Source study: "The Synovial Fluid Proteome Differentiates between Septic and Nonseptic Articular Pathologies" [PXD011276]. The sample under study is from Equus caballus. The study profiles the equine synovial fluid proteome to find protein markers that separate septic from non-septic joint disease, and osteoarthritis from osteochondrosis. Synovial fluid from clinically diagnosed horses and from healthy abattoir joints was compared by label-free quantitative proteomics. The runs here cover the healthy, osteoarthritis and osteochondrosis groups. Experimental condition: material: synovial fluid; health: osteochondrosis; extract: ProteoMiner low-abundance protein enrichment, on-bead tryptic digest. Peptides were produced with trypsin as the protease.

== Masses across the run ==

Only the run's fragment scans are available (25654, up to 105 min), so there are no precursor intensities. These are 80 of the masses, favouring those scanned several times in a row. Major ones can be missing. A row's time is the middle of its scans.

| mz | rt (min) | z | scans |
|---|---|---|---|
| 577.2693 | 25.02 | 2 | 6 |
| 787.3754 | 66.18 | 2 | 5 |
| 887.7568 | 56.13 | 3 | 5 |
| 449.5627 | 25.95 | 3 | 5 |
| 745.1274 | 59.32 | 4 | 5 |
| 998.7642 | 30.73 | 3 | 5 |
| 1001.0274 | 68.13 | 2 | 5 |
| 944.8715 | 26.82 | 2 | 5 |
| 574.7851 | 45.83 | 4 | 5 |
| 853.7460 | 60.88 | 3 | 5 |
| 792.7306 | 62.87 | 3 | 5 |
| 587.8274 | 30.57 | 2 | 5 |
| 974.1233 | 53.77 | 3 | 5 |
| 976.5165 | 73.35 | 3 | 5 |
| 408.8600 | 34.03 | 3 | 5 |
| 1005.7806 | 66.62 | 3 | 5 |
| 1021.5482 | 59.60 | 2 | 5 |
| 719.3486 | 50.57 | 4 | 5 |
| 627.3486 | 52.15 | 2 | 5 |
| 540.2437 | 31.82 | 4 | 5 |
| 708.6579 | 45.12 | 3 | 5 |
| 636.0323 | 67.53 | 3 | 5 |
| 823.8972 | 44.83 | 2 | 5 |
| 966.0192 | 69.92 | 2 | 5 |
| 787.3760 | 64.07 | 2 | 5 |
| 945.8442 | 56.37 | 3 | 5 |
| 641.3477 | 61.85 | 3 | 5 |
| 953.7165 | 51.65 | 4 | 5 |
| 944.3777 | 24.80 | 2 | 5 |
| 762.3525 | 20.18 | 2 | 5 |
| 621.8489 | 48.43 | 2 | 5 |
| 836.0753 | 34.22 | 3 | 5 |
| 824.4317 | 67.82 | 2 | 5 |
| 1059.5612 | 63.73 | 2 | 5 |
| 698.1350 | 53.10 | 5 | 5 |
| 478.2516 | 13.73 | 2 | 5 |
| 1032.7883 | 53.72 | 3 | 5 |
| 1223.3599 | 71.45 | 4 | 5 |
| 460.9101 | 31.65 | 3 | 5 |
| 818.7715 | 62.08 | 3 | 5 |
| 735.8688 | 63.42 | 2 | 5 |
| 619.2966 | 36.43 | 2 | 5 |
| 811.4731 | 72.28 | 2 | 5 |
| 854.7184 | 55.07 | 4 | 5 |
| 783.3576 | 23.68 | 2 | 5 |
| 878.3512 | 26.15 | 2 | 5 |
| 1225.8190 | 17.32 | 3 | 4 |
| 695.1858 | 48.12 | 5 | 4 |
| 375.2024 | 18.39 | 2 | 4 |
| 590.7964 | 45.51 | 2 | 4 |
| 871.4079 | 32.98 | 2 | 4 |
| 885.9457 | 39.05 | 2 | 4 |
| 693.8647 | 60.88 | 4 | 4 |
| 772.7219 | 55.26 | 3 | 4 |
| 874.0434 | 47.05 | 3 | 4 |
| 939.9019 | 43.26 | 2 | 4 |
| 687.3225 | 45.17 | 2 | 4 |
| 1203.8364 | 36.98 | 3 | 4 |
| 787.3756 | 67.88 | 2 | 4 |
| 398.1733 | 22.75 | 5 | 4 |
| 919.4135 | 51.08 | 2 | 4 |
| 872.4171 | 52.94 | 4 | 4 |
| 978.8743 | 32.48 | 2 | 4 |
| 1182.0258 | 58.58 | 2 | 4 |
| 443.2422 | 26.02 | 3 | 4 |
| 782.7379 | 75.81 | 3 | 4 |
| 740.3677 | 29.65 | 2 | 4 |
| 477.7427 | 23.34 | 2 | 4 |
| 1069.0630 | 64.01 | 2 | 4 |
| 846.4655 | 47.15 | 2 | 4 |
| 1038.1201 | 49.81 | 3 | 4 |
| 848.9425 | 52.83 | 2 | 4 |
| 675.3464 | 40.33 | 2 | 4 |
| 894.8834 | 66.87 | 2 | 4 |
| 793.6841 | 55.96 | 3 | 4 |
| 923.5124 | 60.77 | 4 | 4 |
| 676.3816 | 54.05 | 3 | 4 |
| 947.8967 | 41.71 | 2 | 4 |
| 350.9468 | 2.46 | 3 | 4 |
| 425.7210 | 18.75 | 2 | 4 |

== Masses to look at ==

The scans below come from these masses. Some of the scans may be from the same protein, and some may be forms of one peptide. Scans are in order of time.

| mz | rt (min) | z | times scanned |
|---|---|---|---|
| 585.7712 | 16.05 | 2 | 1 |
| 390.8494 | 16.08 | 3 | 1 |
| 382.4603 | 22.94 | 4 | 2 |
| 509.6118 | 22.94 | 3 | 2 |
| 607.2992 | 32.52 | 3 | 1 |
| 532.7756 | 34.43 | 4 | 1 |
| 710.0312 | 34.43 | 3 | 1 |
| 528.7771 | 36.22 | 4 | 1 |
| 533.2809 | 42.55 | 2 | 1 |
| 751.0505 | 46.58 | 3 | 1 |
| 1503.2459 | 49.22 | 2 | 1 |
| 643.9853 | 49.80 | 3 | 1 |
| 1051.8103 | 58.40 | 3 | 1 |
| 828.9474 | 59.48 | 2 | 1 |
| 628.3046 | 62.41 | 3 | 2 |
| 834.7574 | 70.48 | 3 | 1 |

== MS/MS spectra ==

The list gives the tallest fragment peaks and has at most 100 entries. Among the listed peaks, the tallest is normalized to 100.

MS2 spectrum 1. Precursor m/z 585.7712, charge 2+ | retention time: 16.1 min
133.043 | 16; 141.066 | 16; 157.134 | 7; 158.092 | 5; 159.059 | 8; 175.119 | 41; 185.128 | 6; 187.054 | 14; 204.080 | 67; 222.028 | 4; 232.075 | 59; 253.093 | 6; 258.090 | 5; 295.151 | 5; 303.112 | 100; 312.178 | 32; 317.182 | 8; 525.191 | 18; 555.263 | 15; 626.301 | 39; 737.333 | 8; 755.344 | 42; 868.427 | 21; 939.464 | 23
Peptide call: C(+57.02)AALEAGGEHR 0.99
Peaks accounted for:
- 175.119: y1
- 312.178: y2
- 555.263: y5
- 626.301: y6
- 755.344: y7
- 868.427: y8
- 939.464: y9
- 232.075: b2
- 303.112: b3
- 158.092: y1-NH3
- 295.151: y2-NH3
- 737.333: y7-H2O
- 133.043: a1
- 204.080: a2
- 157.134: internal AL-CO
- 185.128: internal AL

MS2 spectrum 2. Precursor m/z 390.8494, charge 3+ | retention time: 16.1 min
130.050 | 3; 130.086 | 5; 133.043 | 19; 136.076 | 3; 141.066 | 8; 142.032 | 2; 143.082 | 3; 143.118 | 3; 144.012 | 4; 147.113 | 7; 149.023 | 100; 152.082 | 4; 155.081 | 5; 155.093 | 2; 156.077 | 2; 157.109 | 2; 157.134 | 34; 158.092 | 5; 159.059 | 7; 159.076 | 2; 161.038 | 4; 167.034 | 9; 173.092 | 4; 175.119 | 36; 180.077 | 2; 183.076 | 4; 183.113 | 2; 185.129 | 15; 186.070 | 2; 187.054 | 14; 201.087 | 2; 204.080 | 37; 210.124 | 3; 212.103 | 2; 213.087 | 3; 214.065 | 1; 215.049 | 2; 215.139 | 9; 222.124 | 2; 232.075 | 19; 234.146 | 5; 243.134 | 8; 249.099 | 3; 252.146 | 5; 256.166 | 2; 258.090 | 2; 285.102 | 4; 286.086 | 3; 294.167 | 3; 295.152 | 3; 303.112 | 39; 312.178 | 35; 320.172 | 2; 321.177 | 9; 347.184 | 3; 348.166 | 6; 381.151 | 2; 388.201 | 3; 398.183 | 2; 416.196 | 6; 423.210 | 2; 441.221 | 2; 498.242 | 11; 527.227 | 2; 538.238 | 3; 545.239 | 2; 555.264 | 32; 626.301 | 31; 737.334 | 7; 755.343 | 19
Same neutral mass as scan 1, at another charge and at about the same time. The peaks in common include that scan's b2, b3, y1, y2, y5, y6 and y7.
Peptide call: C(+57.02)AALEAGGEHR 0.99
Peaks accounted for:
- 175.119: y1
- 312.178: y2
- 441.221: y3
- 498.242: y4
- 555.264: y5
- 626.301: y6
- 755.343: y7
- 232.075: b2
- 303.112: b3
- 416.196: b4
- 545.239: b5
- 157.109: y1-H2O
- 158.092: y1-NH3
- 294.167: y2-H2O
- 295.152: y2-NH3
- 423.210: y3-H2O
- 538.238: y5-NH3
- 737.334: y7-H2O
- 214.065: b2-H2O
- 285.102: b3-H2O
- 398.183: b4-H2O
- 527.227: b5-H2O
- 133.043: a1
- 204.080: a2
- 388.201: a4
- 143.082: internal AA
- 157.134: internal AL-CO
- 173.092: internal EA-CO
- 183.076: internal EA-H2O
- 185.129: internal AL
- 201.087: internal EA
- 215.139: internal LE-CO
- 243.134: internal LE
- 256.166: internal AAL
- 381.151: internal GGEH

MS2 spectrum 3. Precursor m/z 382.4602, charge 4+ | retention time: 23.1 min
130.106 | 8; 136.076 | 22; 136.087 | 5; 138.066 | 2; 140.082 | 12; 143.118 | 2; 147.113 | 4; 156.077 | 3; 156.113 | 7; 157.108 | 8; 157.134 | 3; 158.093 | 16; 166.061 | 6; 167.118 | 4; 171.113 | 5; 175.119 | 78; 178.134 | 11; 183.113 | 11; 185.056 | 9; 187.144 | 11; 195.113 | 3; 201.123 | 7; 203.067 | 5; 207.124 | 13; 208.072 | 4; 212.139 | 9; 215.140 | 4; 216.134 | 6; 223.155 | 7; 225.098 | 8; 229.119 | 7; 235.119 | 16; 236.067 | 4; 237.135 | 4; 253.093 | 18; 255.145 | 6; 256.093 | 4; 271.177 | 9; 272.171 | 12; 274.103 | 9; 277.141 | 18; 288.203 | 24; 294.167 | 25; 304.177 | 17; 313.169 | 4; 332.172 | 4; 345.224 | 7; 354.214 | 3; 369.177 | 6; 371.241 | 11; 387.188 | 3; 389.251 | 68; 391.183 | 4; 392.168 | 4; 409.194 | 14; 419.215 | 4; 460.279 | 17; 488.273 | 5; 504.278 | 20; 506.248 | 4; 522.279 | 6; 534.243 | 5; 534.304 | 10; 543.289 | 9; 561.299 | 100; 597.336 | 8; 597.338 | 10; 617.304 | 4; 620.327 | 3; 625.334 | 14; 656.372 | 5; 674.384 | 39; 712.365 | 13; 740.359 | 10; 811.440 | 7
Peptide call: LDHRPPHIGDTLR 0.99
Peaks accounted for:
- 175.119: y1
- 288.203: y2
- 389.251: y3
- 504.278: y4
- 561.299: y5
- 674.384: y6
- 811.440: y7
- 229.119: b2
- 522.279: b4
- 157.108: y1-H2O
- 158.093: y1-NH3
- 271.177: y2-NH3
- 371.241: y3-H2O
- 543.289: y5-H2O
- 656.372: y6-H2O
- 201.123: a2
- 143.118: internal IG-CO
- 167.118: internal PP-CO
- 171.113: internal IG
- 187.144: internal TL-CO
- 195.113: internal PP
- 207.124: internal PH-CO
- 215.140: internal TL
- 225.098: internal DH-CO
- 235.119: internal PH
- 253.093: internal DH
- 256.093: internal GDT-H2O
- 274.103: internal GDT
- 294.167: internal HR
- 332.172: internal PPH
- 387.188: internal IGDT
- 409.194: internal DHR
- 488.273: internal HRPP
- 506.248: internal DHRP
- 617.304: internal PPHIGD

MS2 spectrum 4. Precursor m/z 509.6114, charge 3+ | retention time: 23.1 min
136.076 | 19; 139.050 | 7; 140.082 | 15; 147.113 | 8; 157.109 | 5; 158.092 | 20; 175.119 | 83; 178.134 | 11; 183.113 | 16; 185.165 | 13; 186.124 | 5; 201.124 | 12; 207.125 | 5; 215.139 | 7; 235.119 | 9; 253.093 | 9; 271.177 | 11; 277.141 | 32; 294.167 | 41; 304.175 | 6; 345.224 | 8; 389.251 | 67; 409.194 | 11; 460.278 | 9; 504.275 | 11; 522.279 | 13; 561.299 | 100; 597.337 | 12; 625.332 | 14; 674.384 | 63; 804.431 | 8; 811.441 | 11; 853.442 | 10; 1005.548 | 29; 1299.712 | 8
Same neutral mass as scan 3, in a different charge state and at about the same time. Shared peaks include that scan's b4, y1, y3, y4, y5, y6 and y7.
Peptide call: LDHRPPHIGDTLR 0.99
Peaks accounted for:
- 175.119: y1
- 389.251: y3
- 504.275: y4
- 561.299: y5
- 674.384: y6
- 811.441: y7
- 1005.548: y9
- 522.279: b4
- 853.442: b7
- 157.109: y1-H2O
- 158.092: y1-NH3
- 271.177: y2-NH3
- 186.124: y3-H2O++
- 201.124: a2
- 207.125: internal PH-CO
- 215.139: internal TL
- 235.119: internal PH
- 253.093: internal DH
- 294.167: internal HR
- 409.194: internal DHR

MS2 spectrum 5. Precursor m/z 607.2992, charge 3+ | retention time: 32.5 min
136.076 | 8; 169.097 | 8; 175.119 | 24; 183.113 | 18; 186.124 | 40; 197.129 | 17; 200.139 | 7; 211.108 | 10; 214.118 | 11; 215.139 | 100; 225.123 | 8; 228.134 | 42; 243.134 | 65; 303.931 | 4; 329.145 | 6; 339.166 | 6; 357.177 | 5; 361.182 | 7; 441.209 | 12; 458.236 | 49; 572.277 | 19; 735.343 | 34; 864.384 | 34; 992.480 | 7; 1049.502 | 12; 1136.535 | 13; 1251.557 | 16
Peptide call: LELNVDSGKEYNPGER 0.99
Peaks accounted for:
- 175.119: y1
- 361.182: y3
- 458.236: y4
- 572.277: y5
- 735.343: y6
- 864.384: y7
- 992.480: y8
- 1049.502: y9
- 1136.535: y10
- 1251.557: y11
- 243.134: b2
- 441.209: y4-NH3
- 225.123: b2-H2O
- 215.139: a2
- 186.124: internal GK
- 200.139: internal LN-CO
- 214.118: internal NV
- 228.134: internal LN
- 329.145: internal NVD
- 339.166: internal ELN-H2O
- 357.177: internal ELN
- 136.076: Y immonium

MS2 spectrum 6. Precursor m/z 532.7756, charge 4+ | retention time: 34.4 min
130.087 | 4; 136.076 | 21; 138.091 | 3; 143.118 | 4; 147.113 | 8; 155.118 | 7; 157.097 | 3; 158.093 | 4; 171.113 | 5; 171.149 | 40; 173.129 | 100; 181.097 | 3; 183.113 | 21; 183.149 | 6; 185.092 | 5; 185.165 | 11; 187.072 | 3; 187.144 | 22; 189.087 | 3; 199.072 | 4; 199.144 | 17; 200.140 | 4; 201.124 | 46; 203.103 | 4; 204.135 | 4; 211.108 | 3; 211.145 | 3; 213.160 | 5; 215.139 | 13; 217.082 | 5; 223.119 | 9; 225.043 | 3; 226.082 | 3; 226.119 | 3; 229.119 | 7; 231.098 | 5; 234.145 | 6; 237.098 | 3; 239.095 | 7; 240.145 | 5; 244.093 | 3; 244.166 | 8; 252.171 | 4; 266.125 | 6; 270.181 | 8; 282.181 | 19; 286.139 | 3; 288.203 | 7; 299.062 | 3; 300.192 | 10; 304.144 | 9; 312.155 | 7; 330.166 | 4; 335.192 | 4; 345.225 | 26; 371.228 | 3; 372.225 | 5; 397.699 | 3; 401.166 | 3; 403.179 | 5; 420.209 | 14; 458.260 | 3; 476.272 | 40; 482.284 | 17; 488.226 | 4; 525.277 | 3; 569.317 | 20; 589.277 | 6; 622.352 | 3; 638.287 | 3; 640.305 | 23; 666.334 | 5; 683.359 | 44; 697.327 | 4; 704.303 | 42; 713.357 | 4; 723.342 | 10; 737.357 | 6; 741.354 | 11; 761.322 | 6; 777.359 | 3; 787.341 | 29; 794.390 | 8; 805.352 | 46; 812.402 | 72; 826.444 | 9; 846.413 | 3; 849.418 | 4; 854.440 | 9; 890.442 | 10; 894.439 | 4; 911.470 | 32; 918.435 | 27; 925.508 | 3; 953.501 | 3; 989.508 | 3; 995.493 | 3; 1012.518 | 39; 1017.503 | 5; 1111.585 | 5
Peptide call: M(+15.99)RPSTDTLVVTVENSHGLR 0.99
Peaks accounted for:
- 288.203: y2
- 345.225: y3
- 482.284: y4
- 569.317: y5
- 683.359: y6
- 812.402: y7
- 911.470: y8
- 1012.518: y9
- 1111.585: y10
- 304.144: b2
- 488.226: b4
- 589.277: b5
- 704.303: b6
- 805.352: b7
- 403.179: b7++
- 918.435: b8
- 1017.503: b9
- 158.093: y1-NH3
- 666.334: y6-NH3
- 794.390: y7-H2O
- 397.699: y7-H2O++
- 894.439: y8-NH3
- 995.493: y9-NH3
- 240.145: b2-CH4SO
- 525.277: b5-CH4SO
- 640.305: b6-CH4SO
- 741.354: b7-CH4SO
- 787.341: b7-H2O
- 854.440: b8-CH4SO
- 953.501: b9-CH4SO
- 777.359: a7
- 890.442: a8
- 989.508: a9
- 143.118: internal GL-CO
- 157.097: internal PS-CO
- 171.113: internal GL
- 171.149: internal VV-CO
- 173.129: internal VT-CO
- 183.113: internal VT-H2O
- 185.092: internal PS
- 185.165: internal LV-CO
- 187.144: internal TL-CO
- 189.087: internal ST
- 199.072: internal TD-H2O
- 199.144: internal VV
- 201.124: internal VT
- 211.108: internal VE-H2O
- 213.160: internal LV
- 215.139: internal TL
- 217.082: internal TD
- 226.082: internal EN-H2O
- 229.119: internal VE
- 244.093: internal EN
- 282.181: internal VVT-H2O
- 286.139: internal PST
- 300.192: internal VVT
- 312.155: internal DTL-H2O
- 330.166: internal DTL
- 401.166: internal PSTD

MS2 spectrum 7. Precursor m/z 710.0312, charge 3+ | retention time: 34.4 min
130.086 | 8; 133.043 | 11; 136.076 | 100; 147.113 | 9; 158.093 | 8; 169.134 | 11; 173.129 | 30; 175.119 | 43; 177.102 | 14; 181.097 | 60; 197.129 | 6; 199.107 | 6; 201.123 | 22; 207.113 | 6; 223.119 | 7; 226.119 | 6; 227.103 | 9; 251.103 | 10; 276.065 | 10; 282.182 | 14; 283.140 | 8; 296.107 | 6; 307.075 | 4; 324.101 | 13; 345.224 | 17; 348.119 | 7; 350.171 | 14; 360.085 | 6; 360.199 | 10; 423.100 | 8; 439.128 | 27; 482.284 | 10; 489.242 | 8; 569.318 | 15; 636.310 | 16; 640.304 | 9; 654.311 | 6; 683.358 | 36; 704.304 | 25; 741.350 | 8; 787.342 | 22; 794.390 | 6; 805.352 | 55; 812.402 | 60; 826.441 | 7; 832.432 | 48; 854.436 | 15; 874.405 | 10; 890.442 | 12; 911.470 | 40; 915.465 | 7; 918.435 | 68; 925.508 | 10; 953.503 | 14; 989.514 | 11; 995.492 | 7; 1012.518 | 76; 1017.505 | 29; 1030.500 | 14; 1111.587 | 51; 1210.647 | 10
Same neutral mass as scan 6, in a different charge state and at about the same time. Recurring here: that scan's y3, y4, y5, y6, y7, y8, y9 and y10.
Peptide call: M(+15.99)RPSTDTLVVTVENSHGLR 0.99
Peaks accounted for:
- 175.119: y1
- 345.224: y3
- 482.284: y4
- 569.318: y5
- 683.358: y6
- 812.402: y7
- 911.470: y8
- 1012.518: y9
- 1111.587: y10
- 1210.647: y11
- 704.304: b6
- 805.352: b7
- 918.435: b8
- 1017.505: b9
- 158.093: y1-NH3
- 794.390: y7-H2O
- 995.492: y9-NH3
- 640.304: b6-CH4SO
- 741.350: b7-CH4SO
- 787.342: b7-H2O
- 854.436: b8-CH4SO
- 953.503: b9-CH4SO
- 890.442: a8
- 989.514: a9
- 173.129: internal VT-CO
- 201.123: internal VT
Apparently also in the isolation window: YC(+57.02)DM(+15.99)PVFENAR (2+), giving b2 324.101, y3 360.199, b3 439.128, y4 489.242, y5 636.310, y7 832.432

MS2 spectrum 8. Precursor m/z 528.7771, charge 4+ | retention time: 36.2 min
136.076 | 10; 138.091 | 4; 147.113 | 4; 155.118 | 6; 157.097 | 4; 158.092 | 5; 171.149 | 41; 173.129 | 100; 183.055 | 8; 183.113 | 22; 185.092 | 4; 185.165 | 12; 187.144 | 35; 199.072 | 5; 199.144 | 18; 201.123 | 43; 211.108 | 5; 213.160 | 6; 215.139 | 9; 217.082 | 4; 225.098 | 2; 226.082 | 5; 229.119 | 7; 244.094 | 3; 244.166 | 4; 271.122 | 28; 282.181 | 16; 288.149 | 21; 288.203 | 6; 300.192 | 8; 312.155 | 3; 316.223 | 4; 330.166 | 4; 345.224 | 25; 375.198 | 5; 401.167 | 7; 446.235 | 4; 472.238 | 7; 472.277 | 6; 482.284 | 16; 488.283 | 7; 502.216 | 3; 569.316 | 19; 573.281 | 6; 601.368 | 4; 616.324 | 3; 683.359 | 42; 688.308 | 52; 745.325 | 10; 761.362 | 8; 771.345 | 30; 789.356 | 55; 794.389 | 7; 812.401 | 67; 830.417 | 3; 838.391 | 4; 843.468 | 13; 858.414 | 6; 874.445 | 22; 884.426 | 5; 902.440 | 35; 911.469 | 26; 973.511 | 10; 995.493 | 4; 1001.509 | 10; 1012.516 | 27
Compared with scan 7, the neutral mass is about 15.99 Da lighter. Shared peaks include scan 7's y3, y4, y5, y6, y7, y8 and y9. Shifted by that mass: that scan's b6 to 688.308, b7 to 789.356, b8 to 902.440, b9 to 1001.509.
Peptide call: MRPSTDTLVVTVENSHGLR 0.99
Peaks accounted for:
- 288.203: y2
- 345.224: y3
- 482.284: y4
- 569.316: y5
- 683.359: y6
- 812.401: y7
- 911.469: y8
- 1012.516: y9
- 288.149: b2
- 472.238: b4
- 573.281: b5
- 688.308: b6
- 789.356: b7
- 902.440: b8
- 1001.509: b9
- 158.092: y1-NH3
- 794.389: y7-H2O
- 995.493: y9-NH3
- 271.122: b2-NH3
- 771.345: b7-H2O
- 761.362: a7
- 874.445: a8
- 973.511: a9
- 157.097: internal PS-CO
- 171.149: internal VV-CO
- 173.129: internal VT-CO
- 183.113: internal VT-H2O
- 185.092: internal PS
- 185.165: internal LV-CO
- 187.144: internal TL-CO
- 199.072: internal TD-H2O
- 199.144: internal VV
- 201.123: internal VT
- 211.108: internal VE-H2O
- 213.160: internal LV
- 215.139: internal TL
- 217.082: internal TD
- 225.098: internal SH
- 226.082: internal EN-H2O
- 229.119: internal VE
- 244.094: internal EN
- 282.181: internal VVT-H2O
- 300.192: internal VVT
- 312.155: internal DTL-H2O
- 330.166: internal DTL
- 401.167: internal PSTD
- 502.216: internal PSTDT

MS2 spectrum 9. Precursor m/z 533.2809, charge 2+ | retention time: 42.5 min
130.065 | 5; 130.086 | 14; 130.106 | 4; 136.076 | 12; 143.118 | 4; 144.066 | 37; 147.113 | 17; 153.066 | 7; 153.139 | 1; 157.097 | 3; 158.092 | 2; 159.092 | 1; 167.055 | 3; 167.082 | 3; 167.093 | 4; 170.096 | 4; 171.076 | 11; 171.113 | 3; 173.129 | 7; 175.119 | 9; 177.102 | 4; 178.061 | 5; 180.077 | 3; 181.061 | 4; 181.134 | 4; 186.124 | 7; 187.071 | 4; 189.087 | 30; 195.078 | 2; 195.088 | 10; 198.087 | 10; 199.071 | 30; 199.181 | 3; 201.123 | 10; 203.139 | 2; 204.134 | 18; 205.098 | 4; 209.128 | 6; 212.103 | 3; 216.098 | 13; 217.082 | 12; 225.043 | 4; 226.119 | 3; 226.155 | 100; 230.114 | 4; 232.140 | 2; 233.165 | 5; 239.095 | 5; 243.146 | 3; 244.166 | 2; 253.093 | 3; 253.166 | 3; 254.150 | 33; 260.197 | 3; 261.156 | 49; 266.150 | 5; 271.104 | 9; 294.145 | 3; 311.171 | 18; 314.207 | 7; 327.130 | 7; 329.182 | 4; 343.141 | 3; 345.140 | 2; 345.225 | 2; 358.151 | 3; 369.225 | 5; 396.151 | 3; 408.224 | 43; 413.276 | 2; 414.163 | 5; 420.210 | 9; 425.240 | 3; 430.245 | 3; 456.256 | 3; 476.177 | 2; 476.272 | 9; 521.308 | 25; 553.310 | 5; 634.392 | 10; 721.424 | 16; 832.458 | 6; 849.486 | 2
Peptide call: DTQSILFGGK 0.99
Peaks accounted for:
- 147.113: y1
- 204.134: y2
- 261.156: y3
- 408.224: y4
- 521.308: y5
- 634.392: y6
- 721.424: y7
- 849.486: y8
- 425.240: y8++
- 217.082: b2
- 345.140: b3
- 130.086: y1-NH3
- 186.124: y2-H2O
- 243.146: y3-H2O
- 832.458: y8-NH3
- 199.071: b2-H2O
- 327.130: b3-H2O
- 414.163: b4-H2O
- 189.087: a2
- 311.171: internal QSI-H2O
- 314.207: internal SIL
- 329.182: internal QSI

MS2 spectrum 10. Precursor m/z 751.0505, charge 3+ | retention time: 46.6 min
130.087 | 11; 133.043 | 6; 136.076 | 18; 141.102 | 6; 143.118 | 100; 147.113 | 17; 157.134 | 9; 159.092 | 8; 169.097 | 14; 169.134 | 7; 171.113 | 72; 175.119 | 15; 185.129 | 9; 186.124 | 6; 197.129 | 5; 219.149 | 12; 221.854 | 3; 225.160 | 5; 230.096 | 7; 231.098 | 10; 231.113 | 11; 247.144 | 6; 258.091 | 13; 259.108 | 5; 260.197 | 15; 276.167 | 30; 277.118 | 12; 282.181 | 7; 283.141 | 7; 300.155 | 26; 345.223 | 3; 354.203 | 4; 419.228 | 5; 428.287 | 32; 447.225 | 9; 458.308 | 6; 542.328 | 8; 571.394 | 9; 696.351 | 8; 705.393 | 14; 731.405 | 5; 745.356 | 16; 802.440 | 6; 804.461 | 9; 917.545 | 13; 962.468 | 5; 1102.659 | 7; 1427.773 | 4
Peptide call: no reliable match

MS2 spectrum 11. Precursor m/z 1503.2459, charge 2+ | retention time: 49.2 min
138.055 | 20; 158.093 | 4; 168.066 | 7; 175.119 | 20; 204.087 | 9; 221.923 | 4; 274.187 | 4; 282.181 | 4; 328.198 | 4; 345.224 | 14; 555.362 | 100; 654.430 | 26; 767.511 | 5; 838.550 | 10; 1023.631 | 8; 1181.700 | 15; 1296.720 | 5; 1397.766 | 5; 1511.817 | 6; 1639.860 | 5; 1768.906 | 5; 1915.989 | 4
Peptide call: LSSGSVSETQNFEQNTDGTGQAIVPIAVR 0.99
Peaks accounted for:
- 175.119: y1
- 274.187: y2
- 345.224: y3
- 555.362: y5
- 654.430: y6
- 767.511: y7
- 838.550: y8
- 1023.631: y10
- 1181.700: y12
- 1296.720: y13
- 1397.766: y14
- 1511.817: y15
- 1639.860: y16
- 1768.906: y17
- 1915.989: y18
- 158.093: y1-NH3
- 328.198: y3-NH3
- 282.181: internal PIA

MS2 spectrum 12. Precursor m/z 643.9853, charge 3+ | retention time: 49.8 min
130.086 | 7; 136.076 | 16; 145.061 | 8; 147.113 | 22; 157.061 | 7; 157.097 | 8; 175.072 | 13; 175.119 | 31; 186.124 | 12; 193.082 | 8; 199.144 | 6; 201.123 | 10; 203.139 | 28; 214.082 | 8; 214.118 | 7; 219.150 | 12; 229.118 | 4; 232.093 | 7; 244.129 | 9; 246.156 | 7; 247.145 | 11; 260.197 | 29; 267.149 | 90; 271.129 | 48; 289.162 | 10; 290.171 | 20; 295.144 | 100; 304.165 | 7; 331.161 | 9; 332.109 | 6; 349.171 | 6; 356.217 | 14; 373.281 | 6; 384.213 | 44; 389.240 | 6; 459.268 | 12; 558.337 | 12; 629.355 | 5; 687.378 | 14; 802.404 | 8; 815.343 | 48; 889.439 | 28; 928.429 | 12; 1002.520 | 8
Peptide call: NNRWEDILSDEVNVAR 0.99
Peaks accounted for:
- 175.119: y1
- 246.156: y2
- 459.268: y4
- 558.337: y5
- 687.378: y6
- 802.404: y7
- 889.439: y8
- 1002.520: y9
- 815.343: b6
- 928.429: b7
- 332.109: internal SDE

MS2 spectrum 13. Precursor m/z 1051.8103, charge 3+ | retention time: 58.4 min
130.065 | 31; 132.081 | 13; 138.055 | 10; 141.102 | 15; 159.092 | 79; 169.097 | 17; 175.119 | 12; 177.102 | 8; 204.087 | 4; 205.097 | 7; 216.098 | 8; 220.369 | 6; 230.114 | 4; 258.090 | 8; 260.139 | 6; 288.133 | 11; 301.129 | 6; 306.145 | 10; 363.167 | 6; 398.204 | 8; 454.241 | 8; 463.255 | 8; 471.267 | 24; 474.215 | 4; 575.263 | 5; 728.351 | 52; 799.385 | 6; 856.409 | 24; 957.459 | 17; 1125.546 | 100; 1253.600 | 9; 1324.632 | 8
Peptide call: GFTWTTGDQDTAFTNWAQPATGAPC(+57.02)PAQR 0.90
Peaks accounted for:
- 175.119: y1
- 471.267: y4
- 728.351: y6
- 799.385: y7
- 856.409: y8
- 957.459: y9
- 1125.546: y11
- 1253.600: y12
- 1324.632: y13
- 205.097: b2
- 306.145: b3
- 454.241: y4-NH3
- 288.133: b3-H2O
- 474.215: b4-H2O
- 575.263: b5-H2O
- 177.102: a2
- 141.102: internal PA-CO
- 169.097: internal PA
- 216.098: internal TN
- 230.114: internal ATG
- 258.090: internal PC(+57.02)
- 301.129: internal NW
- 363.167: internal FTN
- 398.204: internal QPAT
- 159.092: W immonium

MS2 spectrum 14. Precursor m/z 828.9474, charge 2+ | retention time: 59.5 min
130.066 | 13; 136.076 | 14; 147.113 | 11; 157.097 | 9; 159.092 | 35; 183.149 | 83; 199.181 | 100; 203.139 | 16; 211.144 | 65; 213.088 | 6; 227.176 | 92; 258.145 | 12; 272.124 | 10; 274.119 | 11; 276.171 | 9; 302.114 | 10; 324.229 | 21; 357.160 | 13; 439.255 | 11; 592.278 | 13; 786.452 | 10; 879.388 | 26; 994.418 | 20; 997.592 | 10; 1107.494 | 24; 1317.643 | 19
Peptide call: LLIPLLDGTEC(+57.02)GVEK 0.99
Peaks accounted for:
- 147.113: y1
- 592.278: y5
- 879.388: y8
- 994.418: y9
- 1107.494: y10
- 1317.643: y12
- 227.176: b2
- 258.145: y2-H2O
- 199.181: a2
- 157.097: internal GV
- 183.149: internal IP-CO
- 211.144: internal IP
- 324.229: internal LIP
- 439.255: internal PLLD

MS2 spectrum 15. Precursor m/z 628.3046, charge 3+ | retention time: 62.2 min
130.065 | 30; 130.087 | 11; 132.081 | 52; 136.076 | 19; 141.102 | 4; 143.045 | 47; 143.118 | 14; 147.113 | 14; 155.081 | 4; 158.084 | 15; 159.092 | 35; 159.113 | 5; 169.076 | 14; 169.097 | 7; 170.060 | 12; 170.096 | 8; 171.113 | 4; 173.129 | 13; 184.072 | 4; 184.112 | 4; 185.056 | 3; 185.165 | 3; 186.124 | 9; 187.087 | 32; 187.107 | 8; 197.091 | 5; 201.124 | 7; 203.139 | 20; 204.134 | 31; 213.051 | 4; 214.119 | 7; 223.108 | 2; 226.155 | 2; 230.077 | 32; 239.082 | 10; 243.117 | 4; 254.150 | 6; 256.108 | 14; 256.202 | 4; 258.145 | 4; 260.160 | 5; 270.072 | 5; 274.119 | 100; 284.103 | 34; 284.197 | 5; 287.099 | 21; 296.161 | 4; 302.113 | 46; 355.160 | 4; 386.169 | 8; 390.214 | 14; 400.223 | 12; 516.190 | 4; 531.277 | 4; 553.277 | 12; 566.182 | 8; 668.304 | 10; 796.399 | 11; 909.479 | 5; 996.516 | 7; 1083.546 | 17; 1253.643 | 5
Peptide call: DWVNDGLSSLKDYWGK 0.99
Peaks accounted for:
- 147.113: y1
- 204.134: y2
- 390.214: y3
- 553.277: y4
- 668.304: y5
- 796.399: y6
- 909.479: y7
- 996.516: y8
- 1083.546: y9
- 1253.643: y11
- 302.113: b2
- 130.087: y1-NH3
- 186.124: y2-H2O
- 187.107: y2-NH3
- 284.103: b2-H2O
- 274.119: a2
- 143.118: internal GL-CO
- 171.113: internal GL
- 173.129: internal LS-CO
- 201.124: internal LS
- 214.119: internal VN
- 230.077: internal ND
- 258.145: internal GLS
- 287.099: internal NDG
- 386.169: internal VNDG
- 136.076: Y immonium
- 159.092: W immonium

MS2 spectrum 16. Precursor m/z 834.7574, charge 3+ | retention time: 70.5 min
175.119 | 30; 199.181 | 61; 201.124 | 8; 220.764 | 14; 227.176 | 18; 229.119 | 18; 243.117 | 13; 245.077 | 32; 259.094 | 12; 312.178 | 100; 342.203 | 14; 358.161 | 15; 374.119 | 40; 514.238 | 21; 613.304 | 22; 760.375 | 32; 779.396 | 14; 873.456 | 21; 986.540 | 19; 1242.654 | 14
Peptide call: ILDEEVFEGDIQQLLFVSDHR 0.99
Peaks accounted for:
- 175.119: y1
- 312.178: y2
- 514.238: y4
- 613.304: y5
- 760.375: y6
- 873.456: y7
- 986.540: y8
- 1242.654: y10
- 227.176: b2
- 342.203: b3
- 199.181: a2
- 201.124: internal LD-CO
- 229.119: internal LD
- 245.077: internal DE
- 259.094: internal EE
- 358.161: internal LDE
- 374.119: internal DEE

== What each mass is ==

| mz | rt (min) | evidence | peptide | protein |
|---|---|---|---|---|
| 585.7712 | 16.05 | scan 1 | C(+57.02)AALEAGGEHR | CD248 |
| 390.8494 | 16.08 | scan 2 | C(+57.02)AALEAGGEHR | CD248 |
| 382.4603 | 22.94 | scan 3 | LDHRPPHIGDTLR | C4a anaphylatoxin (A0A9L0R7H5) |
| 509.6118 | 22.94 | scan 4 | LDHRPPHIGDTLR | C4a anaphylatoxin (A0A9L0R7H5) |
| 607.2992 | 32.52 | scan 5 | LELNVDSGKEYNPGER | C4a anaphylatoxin (A0A9L0R7H5) |
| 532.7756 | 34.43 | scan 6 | M(+15.99)RPSTDTLVVTVENSHGLR | C4a anaphylatoxin (A0A9L0R7H5) |
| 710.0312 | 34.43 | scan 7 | M(+15.99)RPSTDTLVVTVENSHGLR | C4a anaphylatoxin (A0A9L0R7H5) |
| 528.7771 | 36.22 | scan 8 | MRPSTDTLVVTVENSHGLR | C4a anaphylatoxin (A0A9L0R7H5) |
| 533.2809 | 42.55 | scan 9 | DTQSILFGGK | SERPINA3 |
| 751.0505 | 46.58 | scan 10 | unlabelled | - |
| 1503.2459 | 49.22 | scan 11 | LSSGSVSETQNFEQNTDGTGQAIVPIAVR | C4a anaphylatoxin (A0A9L0R7H5) |
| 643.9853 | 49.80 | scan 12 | NNRWEDILSDEVNVAR | CRTAC1 |
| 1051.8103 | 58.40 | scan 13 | GFTWTTGDQDTAFTNWAQPATGAPC(+57.02)PAQR | CD248 |
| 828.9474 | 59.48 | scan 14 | LLIPLLDGTEC(+57.02)GVEK | ADAMTS13 |
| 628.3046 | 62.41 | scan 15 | DWVNDGLSSLKDYWGK | APOC3 |
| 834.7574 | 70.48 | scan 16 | ILDEEVFEGDIQQLLFVSDHR | COL5A1 |

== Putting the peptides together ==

- Scans 1, 2 and 13: 2 peptides of Endosialin (CD248, A0A3Q2HA78). These scans cover residues 102-141 of its 773 residues.
- Scans 3, 4, 5, 6, 7, 8 and 11: 4 peptides of C4a anaphylatoxin (LOC100059239, A0A9L0R7H5). These scans cover residues 167-185, 409-437, 477-489 and 571-586 of its 1744 residues.